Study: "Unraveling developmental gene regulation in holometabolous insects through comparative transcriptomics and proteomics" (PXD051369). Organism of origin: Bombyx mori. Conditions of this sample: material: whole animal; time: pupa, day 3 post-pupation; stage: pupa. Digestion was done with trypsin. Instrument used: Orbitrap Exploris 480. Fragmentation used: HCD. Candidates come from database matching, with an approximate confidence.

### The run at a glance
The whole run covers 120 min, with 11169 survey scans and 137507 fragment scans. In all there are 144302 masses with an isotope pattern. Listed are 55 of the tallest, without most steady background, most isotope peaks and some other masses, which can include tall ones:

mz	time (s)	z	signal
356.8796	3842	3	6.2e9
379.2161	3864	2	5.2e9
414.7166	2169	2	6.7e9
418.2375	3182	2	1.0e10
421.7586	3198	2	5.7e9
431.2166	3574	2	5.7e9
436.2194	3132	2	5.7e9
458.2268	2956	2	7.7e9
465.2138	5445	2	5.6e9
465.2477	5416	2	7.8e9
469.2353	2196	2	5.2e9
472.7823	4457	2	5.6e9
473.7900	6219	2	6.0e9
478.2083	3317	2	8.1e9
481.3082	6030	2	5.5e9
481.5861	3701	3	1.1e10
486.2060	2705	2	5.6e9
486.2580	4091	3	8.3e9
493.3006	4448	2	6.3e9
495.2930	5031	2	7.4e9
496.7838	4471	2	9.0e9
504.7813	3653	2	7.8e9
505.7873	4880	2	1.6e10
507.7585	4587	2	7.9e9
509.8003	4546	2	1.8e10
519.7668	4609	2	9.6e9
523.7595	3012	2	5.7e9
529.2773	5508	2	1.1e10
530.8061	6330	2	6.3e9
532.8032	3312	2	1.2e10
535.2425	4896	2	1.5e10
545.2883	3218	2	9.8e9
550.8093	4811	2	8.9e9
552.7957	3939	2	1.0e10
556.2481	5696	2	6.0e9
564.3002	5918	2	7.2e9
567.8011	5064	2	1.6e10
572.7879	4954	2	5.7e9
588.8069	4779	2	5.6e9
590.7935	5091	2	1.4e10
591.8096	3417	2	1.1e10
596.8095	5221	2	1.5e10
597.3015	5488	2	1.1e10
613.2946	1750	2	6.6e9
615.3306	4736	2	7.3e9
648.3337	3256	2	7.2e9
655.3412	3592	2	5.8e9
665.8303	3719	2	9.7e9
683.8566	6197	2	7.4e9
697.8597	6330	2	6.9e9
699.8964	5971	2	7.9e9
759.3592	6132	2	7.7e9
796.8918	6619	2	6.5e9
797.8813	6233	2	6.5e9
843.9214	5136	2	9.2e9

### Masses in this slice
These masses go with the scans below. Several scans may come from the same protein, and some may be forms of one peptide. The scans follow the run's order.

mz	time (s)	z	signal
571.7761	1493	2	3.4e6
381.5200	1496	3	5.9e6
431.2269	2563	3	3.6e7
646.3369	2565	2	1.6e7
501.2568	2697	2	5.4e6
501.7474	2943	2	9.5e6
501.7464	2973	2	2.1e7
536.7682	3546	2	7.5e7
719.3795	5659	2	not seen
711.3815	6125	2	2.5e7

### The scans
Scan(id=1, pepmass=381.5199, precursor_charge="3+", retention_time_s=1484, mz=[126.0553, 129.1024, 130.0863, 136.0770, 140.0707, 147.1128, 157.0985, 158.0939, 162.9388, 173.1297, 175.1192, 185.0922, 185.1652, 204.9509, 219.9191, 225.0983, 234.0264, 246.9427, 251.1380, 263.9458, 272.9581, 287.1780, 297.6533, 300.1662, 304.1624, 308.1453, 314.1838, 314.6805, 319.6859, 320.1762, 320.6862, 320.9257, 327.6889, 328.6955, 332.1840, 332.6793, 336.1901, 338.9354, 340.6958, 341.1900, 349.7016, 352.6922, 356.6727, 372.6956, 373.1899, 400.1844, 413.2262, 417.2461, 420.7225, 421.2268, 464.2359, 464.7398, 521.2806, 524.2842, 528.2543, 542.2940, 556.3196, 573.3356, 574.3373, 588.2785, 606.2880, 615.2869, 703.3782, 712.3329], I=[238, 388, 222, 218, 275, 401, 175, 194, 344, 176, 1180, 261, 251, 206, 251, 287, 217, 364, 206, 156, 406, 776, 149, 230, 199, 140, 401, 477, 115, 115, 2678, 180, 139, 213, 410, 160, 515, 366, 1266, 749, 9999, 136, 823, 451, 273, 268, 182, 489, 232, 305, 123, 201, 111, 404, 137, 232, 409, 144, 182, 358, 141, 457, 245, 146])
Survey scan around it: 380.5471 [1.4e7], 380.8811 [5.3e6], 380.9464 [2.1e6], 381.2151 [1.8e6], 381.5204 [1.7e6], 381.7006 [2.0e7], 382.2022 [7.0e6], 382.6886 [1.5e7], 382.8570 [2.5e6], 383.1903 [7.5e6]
Sequences that fit:
1) ETLSPSDHTR, probability 90%
Protein: Delta-1-pyrroline-5-carboxylate synthase (A0A8R2AMG8)
Ion assignments: y1 +R (175.1192); y3 +HT (413.2262); y4 +D (528.2543); y5^2 +S (308.1453); y6 +P (712.3329); y6^2 (356.6727); y7^2 +S (400.1844); b6 (615.2869); y1-NH3 (158.0939)

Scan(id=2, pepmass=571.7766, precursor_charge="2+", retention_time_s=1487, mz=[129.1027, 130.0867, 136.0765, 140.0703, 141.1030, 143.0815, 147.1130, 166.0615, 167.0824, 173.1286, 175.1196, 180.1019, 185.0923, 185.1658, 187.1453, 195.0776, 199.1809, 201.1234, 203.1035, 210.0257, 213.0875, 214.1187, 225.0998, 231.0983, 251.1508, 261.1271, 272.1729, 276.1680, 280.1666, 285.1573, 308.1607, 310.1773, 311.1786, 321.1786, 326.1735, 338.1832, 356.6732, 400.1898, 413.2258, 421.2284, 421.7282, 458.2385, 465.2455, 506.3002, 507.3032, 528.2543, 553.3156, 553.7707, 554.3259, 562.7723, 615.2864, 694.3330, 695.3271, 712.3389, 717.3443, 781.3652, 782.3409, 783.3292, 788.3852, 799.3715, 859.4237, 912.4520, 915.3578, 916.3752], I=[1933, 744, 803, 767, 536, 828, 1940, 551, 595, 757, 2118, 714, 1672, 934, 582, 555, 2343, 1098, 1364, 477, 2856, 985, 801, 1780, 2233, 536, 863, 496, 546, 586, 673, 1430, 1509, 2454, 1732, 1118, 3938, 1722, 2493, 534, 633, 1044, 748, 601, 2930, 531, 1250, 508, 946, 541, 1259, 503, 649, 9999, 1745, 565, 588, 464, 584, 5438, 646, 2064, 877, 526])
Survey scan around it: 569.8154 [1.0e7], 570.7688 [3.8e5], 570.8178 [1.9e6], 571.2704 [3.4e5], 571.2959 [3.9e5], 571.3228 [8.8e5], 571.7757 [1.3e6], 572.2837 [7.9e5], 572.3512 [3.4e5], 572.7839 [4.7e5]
Same neutral mass as scan 1, in a different charge state and at about the same time. Recurring here: scan 1's y1, y3, y4, y6, y6^2 and y7^2.
Sequences that fit:
1) ETLSPSDHTR, probability 99%
Protein: Delta-1-pyrroline-5-carboxylate synthase (A0A8R2AMG8)
Ion assignments: y1 +R (175.1196); y2 +T (276.1680); y3 +H (413.2258); y4 +D (528.2543); y6 +PS (712.3389); y6^2 (356.6732); y7 +S (799.3715); y7^2 (400.1898); y8 +L (912.4520); b2 +ET (231.0983); y6-H2O (694.3330); y7-H2O (781.3652); y7-NH3 (782.3409); b2-H2O (213.0875); b3-H2O (326.1735); a2 (203.1035); precursor-H2O^2 (562.7723); int SP-H2O (167.0824); int LS-CO (173.1286); int SP (185.0923); int LS (201.1234)
Probably mixed in: AAAAAAPEDTGAK [z=2] - b2 (143.0815); y1 (147.1130); b3 (214.1187); b4 (285.1573); y7 (717.3443); y8 (788.3852); y9 (859.4237)

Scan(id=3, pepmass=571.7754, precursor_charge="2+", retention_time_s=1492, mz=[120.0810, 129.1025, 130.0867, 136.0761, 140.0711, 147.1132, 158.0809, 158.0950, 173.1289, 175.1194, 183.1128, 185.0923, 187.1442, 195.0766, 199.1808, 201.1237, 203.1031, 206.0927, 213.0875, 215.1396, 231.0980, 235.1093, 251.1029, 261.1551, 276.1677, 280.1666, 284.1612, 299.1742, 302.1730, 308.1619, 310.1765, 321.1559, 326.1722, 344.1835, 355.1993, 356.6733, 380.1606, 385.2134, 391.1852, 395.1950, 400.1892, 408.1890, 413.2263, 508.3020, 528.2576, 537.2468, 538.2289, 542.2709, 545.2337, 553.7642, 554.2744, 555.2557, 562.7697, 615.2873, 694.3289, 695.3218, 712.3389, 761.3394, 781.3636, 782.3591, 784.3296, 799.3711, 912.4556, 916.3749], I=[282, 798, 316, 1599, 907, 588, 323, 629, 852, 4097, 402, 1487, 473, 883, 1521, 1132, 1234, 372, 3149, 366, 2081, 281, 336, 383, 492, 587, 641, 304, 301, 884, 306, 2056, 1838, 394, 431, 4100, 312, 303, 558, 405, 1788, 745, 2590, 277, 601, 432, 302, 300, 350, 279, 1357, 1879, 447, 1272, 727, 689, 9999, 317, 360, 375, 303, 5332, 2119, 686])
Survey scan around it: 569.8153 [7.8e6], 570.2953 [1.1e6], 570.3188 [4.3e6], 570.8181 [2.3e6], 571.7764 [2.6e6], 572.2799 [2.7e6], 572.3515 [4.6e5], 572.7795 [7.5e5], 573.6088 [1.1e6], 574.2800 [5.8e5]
Same neutral mass as scan 1, in a different charge state and at about the same time. The peaks in common include scan 1's y1, y3, y6, y6^2 and y7^2.
Sequences that fit:
1) ETLSPSDHTR, probability 99%
Protein: Delta-1-pyrroline-5-carboxylate synthase (A0A8R2AMG8)
Ion assignments: y1 +R (175.1194); y2 +T (276.1677); y3 +H (413.2263); y6 +PSD (712.3389); y6^2 (356.6733); y7 +S (799.3711); y7^2 (400.1892); y8 +L (912.4556); b2 +ET (231.0980); b3 +L (344.1835); y1-NH3 (158.0950); y6-H2O (694.3289); y7-H2O (781.3636); y7-H2O^2 (391.1852); b2-H2O (213.0875); b3-H2O (326.1722); a2 (203.1031); precursor-H2O^2 (562.7697); int LS-CO (173.1289); int LS-H2O (183.1128); int SP (185.0923); int TL-CO (187.1442); int LS (201.1237); int TL (215.1396); int TLS-H2O (284.1612); int TLS (302.1730); int PSDHT (538.2289)

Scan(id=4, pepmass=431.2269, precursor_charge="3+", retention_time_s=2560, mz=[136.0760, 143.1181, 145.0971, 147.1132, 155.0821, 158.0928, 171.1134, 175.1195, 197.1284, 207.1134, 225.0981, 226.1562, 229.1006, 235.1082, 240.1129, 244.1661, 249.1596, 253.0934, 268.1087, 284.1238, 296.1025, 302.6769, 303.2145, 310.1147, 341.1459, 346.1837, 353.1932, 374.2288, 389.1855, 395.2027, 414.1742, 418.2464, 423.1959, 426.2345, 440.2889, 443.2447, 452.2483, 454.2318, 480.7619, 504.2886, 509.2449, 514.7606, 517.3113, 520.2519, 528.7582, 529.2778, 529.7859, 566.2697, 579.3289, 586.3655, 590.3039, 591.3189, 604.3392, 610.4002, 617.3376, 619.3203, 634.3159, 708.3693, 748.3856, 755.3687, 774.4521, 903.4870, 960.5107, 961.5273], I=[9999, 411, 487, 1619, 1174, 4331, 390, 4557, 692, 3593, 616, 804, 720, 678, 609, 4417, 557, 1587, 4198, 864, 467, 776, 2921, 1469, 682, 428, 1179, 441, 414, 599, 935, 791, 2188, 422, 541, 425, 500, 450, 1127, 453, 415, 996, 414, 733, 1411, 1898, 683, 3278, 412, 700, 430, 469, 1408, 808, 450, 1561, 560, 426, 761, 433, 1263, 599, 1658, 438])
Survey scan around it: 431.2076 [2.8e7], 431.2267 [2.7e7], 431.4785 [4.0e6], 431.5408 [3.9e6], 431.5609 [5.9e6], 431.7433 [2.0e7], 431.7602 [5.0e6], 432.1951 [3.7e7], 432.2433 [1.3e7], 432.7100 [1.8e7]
Sequences that fit:
1) YAPGEGLSVDKR, probability 99%
Protein: Delta-1-pyrroline-5-carboxylate synthase (A0A8R2AMG8)
Ion assignments: y1 +R (175.1195); y2 +K (303.2145); y3 +D (418.2464); y4 +V (517.3113); y5 +S (604.3392); y5^2 (302.6769); y7 +GL (774.4521); y8 +E (903.4870); y8^2 (452.2483); y9 +G (960.5107); y9^2 (480.7619); y10^2 +P (529.2778); y10^3 (353.1932); b2 +YA (235.1082); b4 +PG (389.1855); y1-NH3 (158.0928); y8-H2O^2 (443.2447); a2 (207.1134); int GL-CO (143.1181); int PG (155.0821); int GL (171.1134); int PGE (284.1238); int PGEG (341.1459); int PGEGL (454.2318); imm Y (136.0760)

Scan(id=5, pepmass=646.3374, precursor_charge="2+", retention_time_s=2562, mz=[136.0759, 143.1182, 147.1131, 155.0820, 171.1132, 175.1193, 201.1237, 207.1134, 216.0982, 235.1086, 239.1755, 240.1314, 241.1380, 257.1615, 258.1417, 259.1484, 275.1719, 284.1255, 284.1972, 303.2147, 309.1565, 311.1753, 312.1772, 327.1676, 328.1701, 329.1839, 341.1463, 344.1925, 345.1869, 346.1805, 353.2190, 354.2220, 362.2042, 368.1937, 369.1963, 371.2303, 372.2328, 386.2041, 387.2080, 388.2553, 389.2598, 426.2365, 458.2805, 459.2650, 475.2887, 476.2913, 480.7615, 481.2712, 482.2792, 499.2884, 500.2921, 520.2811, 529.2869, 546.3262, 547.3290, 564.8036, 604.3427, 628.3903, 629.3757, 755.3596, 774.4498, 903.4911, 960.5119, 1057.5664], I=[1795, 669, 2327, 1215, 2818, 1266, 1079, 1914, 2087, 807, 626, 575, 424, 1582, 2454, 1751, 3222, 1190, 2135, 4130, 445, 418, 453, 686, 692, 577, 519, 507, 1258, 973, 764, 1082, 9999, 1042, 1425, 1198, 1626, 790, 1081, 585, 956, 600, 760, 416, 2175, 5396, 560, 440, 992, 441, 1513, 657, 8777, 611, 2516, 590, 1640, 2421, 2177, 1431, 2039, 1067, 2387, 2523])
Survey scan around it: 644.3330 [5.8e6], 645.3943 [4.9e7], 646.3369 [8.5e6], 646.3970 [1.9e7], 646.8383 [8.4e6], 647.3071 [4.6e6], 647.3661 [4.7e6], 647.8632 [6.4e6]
Same neutral mass as scan 4, in a different charge state and at about the same time. The peaks in common include that scan's y1, y2, y5, y7, y8, y9, y9^2 and y10^2.
Sequences that fit:
1) YAPGEGLSVDKR, probability 99%
Protein: Delta-1-pyrroline-5-carboxylate synthase (A0A8R2AMG8)
Ion assignments: y1 +R (175.1193); y2 +K (303.2147); y5 +SVD (604.3427); y7 +GL (774.4498); y8 +E (903.4911); y9 +G (960.5119); y9^2 (480.7615); y10 +P (1057.5664); y10^2 (529.2869); y11^2 +A (564.8036); b2 +YA (235.1086); y10-H2O^2 (520.2811); a2 (207.1134); int PGE (284.1255); int PGEG (341.1463); imm Y (136.0759)

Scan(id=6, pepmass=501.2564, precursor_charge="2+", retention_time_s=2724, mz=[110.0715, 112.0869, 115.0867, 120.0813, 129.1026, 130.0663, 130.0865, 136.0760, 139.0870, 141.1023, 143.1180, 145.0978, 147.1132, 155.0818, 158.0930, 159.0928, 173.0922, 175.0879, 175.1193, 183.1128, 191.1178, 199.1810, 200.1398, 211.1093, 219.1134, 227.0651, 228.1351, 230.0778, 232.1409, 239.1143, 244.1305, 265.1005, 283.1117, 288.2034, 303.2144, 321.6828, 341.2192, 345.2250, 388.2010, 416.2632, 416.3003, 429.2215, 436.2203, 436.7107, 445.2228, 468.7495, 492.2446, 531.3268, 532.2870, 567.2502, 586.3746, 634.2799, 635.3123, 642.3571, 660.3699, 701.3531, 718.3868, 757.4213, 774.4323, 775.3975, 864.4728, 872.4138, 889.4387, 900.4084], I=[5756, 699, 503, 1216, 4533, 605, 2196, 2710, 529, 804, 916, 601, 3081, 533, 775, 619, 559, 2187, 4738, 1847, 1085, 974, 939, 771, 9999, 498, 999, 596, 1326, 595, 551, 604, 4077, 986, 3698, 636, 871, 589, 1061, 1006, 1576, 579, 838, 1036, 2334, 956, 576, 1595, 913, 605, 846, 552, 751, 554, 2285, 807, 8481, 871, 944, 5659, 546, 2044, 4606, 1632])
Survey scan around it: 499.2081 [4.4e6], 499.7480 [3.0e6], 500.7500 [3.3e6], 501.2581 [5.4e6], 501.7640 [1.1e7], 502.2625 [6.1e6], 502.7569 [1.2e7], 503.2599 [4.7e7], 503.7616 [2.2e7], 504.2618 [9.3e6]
Sequences that fit:
1) EDGNGLALGR, probability 90%
Protein: Delta-1-pyrroline-5-carboxylate synthase (A0A8R2AMG8)
Ion assignments: y1 +R (175.1193); y2 +G (232.1409); y3 +L (345.2250); y4 +A (416.2632); y1-NH3 (158.0930); b2-H2O (227.0651); precursor-H2O^2 (492.2446); imm R-NH3 (112.0869)

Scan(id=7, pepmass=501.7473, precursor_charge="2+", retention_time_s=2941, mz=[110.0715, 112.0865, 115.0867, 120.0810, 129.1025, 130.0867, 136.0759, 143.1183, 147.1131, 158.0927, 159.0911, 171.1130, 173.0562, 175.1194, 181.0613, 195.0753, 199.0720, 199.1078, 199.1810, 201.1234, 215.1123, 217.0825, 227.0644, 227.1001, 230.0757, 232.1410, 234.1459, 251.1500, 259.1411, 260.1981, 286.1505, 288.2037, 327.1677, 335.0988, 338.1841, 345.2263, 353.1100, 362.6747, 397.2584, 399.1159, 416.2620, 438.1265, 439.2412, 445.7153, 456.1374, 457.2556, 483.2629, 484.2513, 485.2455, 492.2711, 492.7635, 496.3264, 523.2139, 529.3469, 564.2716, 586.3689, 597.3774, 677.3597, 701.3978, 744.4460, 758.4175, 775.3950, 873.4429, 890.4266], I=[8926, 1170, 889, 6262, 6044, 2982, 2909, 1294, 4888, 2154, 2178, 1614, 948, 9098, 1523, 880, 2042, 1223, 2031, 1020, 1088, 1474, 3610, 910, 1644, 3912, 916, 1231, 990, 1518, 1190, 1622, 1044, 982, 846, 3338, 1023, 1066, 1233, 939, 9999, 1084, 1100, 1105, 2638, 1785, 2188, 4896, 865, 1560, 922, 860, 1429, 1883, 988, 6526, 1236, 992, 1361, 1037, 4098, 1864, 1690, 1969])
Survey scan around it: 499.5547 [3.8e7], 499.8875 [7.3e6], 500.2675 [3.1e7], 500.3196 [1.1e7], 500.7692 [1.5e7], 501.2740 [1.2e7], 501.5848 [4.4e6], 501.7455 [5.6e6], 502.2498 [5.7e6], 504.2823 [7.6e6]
Against scan 6, the neutral mass is about 0.98 Da heavier. The peaks in common include scan 6's y1, y2, y3 and y4.
Sequences that fit:
1) EDGN(deam)GLALGR, probability 99%
Protein: Delta-1-pyrroline-5-carboxylate synthase (A0A8R2AMG8)
Ion assignments: y1 +R (175.1194); y2 +G (232.1410); y3 +L (345.2263); y4 +A (416.2620); y5 +L (529.3469); y6 +G (586.3689); y7 +N(deam) (701.3978); y8 +G (758.4175); y9 +D (873.4429); y1-NH3 (158.0927); y2-NH3 (215.1123); b2-H2O (227.0644); b4-H2O (399.1159); b5-H2O (456.1374); a2 (217.0825); int GN(deam)G (230.0757); imm R-NH3 (112.0865)

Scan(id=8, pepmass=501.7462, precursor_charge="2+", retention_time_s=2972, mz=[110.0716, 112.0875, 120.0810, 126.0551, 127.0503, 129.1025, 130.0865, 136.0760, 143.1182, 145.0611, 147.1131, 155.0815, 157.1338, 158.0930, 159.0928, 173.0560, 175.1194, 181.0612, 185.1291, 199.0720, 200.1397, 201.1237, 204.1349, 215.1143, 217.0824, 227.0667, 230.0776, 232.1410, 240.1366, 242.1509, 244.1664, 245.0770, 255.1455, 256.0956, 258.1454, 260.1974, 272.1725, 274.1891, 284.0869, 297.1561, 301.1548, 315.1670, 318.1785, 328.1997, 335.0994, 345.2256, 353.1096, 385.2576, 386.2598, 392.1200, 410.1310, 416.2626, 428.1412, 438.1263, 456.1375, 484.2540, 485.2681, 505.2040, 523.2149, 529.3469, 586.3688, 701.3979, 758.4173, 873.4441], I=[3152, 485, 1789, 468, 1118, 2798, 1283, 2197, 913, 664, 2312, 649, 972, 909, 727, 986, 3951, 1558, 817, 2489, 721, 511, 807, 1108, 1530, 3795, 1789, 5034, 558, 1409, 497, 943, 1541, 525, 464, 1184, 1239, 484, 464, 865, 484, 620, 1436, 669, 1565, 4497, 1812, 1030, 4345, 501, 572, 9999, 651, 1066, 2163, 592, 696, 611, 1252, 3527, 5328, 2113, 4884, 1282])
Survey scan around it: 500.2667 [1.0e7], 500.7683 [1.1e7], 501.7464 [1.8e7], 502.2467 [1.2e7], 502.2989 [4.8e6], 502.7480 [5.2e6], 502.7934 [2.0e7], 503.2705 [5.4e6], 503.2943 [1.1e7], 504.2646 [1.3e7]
The same precursor as scan 7. The peaks in common include scan 7's y2, y3, y4, y5, y6, y7, y8 and y9.
Sequences that fit:
1) EDGN(deam)GLALGR, probability 99%
Protein: Delta-1-pyrroline-5-carboxylate synthase (A0A8R2AMG8)
Ion assignments: y1 +R (175.1194); y2 +G (232.1410); y3 +L (345.2256); y4 +A (416.2626); y5 +L (529.3469); y6 +G (586.3688); y7 +N(deam) (701.3979); y8 +G (758.4173); y9 +D (873.4441); b2 +ED (245.0770); y1-NH3 (158.0930); y2-NH3 (215.1143); y3-NH3 (328.1997); b2-H2O (227.0667); b3-H2O (284.0869); b5-H2O (456.1375); a2 (217.0824); int DG-CO (145.0611); int LA-CO (157.1338); int DG (173.0560); int LA (185.1291); int GN(deam)G (230.0776); int GLA (242.1509); imm R-NH3 (112.0875)

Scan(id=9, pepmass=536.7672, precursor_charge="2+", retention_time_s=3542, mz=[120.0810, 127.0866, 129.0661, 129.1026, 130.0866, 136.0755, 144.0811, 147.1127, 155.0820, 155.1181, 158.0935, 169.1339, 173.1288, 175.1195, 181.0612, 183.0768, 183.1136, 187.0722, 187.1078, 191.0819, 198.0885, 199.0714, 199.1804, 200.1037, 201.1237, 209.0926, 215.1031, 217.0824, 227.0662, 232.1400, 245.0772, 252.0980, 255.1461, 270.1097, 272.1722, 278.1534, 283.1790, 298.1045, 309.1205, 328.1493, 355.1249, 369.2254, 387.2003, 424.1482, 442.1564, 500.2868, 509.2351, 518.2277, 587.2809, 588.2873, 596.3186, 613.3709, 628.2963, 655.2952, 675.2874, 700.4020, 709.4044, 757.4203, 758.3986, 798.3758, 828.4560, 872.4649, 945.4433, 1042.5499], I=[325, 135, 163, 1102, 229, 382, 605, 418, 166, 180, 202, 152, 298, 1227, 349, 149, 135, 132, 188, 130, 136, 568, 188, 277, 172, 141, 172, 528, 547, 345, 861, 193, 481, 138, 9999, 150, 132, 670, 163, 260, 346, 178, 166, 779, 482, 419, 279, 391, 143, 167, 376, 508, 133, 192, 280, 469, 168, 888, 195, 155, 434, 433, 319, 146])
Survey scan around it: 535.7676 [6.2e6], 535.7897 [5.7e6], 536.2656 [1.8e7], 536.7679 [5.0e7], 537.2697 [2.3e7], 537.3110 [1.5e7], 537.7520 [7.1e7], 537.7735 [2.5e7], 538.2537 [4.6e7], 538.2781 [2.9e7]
Sequences that fit:
1) EDAGSILDPR, probability 99%
Protein: Delta-1-pyrroline-5-carboxylate synthase (A0A8R2AMG8)
Ion assignments: y1 +R (175.1195); y2 +P (272.1722); y3 +D (387.2003); y4 +L (500.2868); y5 +I (613.3709); y6 +S (700.4020); y7 +G (757.4203); y8 +A (828.4560); b2 +ED (245.0772); y1-NH3 (158.0935); y2-NH3 (255.1461); b2-H2O (227.0662); b3-H2O (298.1045); b4-H2O (355.1249); b5-H2O (442.1564); a2 (217.0824); int AG (129.0661); int SI-CO (173.1288); int SI-H2O (183.1136); int DA (187.0722); int SI (201.1237)

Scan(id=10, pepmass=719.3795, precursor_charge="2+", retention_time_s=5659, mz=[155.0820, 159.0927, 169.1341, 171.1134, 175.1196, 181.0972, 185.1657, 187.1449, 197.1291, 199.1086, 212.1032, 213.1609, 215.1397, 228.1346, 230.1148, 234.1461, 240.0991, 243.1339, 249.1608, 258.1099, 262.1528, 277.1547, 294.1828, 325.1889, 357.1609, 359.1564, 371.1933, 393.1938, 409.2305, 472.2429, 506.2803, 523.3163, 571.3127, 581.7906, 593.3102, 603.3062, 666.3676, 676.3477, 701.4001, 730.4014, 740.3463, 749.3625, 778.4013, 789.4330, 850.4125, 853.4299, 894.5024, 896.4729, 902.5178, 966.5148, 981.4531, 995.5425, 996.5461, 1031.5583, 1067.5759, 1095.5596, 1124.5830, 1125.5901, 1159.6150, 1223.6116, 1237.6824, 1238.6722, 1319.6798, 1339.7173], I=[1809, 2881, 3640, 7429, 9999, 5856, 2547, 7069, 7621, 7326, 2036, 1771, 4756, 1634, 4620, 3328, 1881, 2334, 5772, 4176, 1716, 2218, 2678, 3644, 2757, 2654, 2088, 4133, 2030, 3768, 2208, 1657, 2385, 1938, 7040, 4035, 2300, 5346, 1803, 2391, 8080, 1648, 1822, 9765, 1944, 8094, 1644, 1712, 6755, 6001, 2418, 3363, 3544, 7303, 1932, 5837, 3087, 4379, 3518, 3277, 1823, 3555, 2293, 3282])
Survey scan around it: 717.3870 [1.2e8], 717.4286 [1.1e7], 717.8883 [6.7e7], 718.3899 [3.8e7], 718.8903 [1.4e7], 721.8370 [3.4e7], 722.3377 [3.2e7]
Sequences that fit:
1) LTQELLM(ox)SLSMR, probability 99%
Protein: Delta-1-pyrroline-5-carboxylate synthase (A0A8R2AMG8)
Ion assignments: y1 +R (175.1196); y3 +SM (393.1938); y4 +L (506.2803); y5 +S (593.3102); y6 +M(ox) (740.3463); y7 +L (853.4299); y8 +L (966.5148); y9 +E (1095.5596); y10 +Q (1223.6116); b2 +LT (215.1397); b4 +QE (472.2429); y6-CH4SO (676.3477); y7-CH4SO (789.4330); y8-CH4SO (902.5178); y9-CH4SO (1031.5583); y10-CH4SO (1159.6150); y10-H2O^2 (603.3062); b2-H2O (197.1291); b3-H2O (325.1889); a2 (187.1449); int TQE (359.1564); int QEL (371.1933)

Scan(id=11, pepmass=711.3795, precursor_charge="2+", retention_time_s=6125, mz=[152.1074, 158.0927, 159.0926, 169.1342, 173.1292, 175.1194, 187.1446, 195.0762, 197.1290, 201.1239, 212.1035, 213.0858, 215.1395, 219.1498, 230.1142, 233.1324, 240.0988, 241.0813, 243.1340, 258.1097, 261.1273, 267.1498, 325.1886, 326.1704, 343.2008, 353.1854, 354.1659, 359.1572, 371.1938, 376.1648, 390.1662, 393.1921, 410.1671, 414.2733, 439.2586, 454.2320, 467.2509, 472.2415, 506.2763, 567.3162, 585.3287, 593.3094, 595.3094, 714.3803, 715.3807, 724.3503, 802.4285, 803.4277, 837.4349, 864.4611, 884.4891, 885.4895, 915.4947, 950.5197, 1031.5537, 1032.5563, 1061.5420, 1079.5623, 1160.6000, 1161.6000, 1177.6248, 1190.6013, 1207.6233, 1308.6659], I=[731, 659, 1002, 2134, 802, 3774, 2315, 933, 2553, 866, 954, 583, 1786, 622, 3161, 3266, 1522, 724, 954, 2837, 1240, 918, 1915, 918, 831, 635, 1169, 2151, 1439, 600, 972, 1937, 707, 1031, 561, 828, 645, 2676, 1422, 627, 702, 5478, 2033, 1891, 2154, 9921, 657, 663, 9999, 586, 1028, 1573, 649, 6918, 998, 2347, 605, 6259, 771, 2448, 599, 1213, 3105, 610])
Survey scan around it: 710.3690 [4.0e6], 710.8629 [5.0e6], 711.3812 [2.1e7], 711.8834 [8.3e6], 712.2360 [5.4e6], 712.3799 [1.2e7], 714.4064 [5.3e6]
Compared with scan 10, this peptide measures about 16.00 Da lighter. The peaks in common include that scan's b2, b4, y1, y3, y4 and y5. Shifted by that mass: scan 10's y6 to 724.3503, y7 to 837.4349, y8 to 950.5197, y9 to 1079.5623, y10 to 1207.6233.
Sequences that fit:
1) LTQELLMSLSMR, probability 99%
Protein: Delta-1-pyrroline-5-carboxylate synthase (A0A8R2AMG8)
Ion assignments: y1 +R (175.1194); y3 +SM (393.1921); y4 +L (506.2763); y5 +S (593.3094); y6 +M (724.3503); y7 +L (837.4349); y8 +L (950.5197); y9 +E (1079.5623); y10 +Q (1207.6233); y11 +T (1308.6659); b2 +LT (215.1395); b3 +Q (343.2008); b4 +E (472.2415); b5 +L (585.3287); y1-NH3 (158.0927); y3-NH3 (376.1648); y6-NH3^2 (354.1659); y8-NH3^2 (467.2509); y9-H2O (1061.5420); y10-NH3 (1190.6013); y10-H2O^2 (595.3094); b2-H2O (197.1290); b3-H2O (325.1886); b3-NH3 (326.1704); b4-H2O (454.2320); b5-H2O (567.3162); a2 (187.1446); int SL-CO (173.1292); int SL (201.1239); int TQ-H2O (212.1035); int TQ (230.1142); int QE-H2O (240.0988); int EL (243.1340); int QE (258.1097); int QEL-H2O (353.1854); int TQE (359.1572); int QEL (371.1938)

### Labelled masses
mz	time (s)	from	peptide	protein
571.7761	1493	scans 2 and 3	ETLSPSDHTR	Delta-1-pyrroline-5-carboxylate synthase (A0A8R2AMG8)
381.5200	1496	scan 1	ETLSPSDHTR	Delta-1-pyrroline-5-carboxylate synthase (A0A8R2AMG8)
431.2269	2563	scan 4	YAPGEGLSVDKR	Delta-1-pyrroline-5-carboxylate synthase (A0A8R2AMG8)
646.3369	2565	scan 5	YAPGEGLSVDKR	Delta-1-pyrroline-5-carboxylate synthase (A0A8R2AMG8)
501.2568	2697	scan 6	EDGNGLALGR	Delta-1-pyrroline-5-carboxylate synthase (A0A8R2AMG8)
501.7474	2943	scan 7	EDGN(deam)GLALGR	Delta-1-pyrroline-5-carboxylate synthase (A0A8R2AMG8)
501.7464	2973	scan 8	EDGN(deam)GLALGR	Delta-1-pyrroline-5-carboxylate synthase (A0A8R2AMG8)
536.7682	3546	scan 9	EDAGSILDPR	Delta-1-pyrroline-5-carboxylate synthase (A0A8R2AMG8)
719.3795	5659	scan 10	LTQELLM(ox)SLSMR	Delta-1-pyrroline-5-carboxylate synthase (A0A8R2AMG8)
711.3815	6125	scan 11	LTQELLMSLSMR	Delta-1-pyrroline-5-carboxylate synthase (A0A8R2AMG8)

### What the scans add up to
- Scans 1, 2, 3, 4, 5, 6, 7, 8, 9, 10 and 11: 5 peptides of Delta-1-pyrroline-5-carboxylate synthase (A0A8R2AMG8). These scans cover residues 36-47, 83-92 and 125-156 of its 788 residues.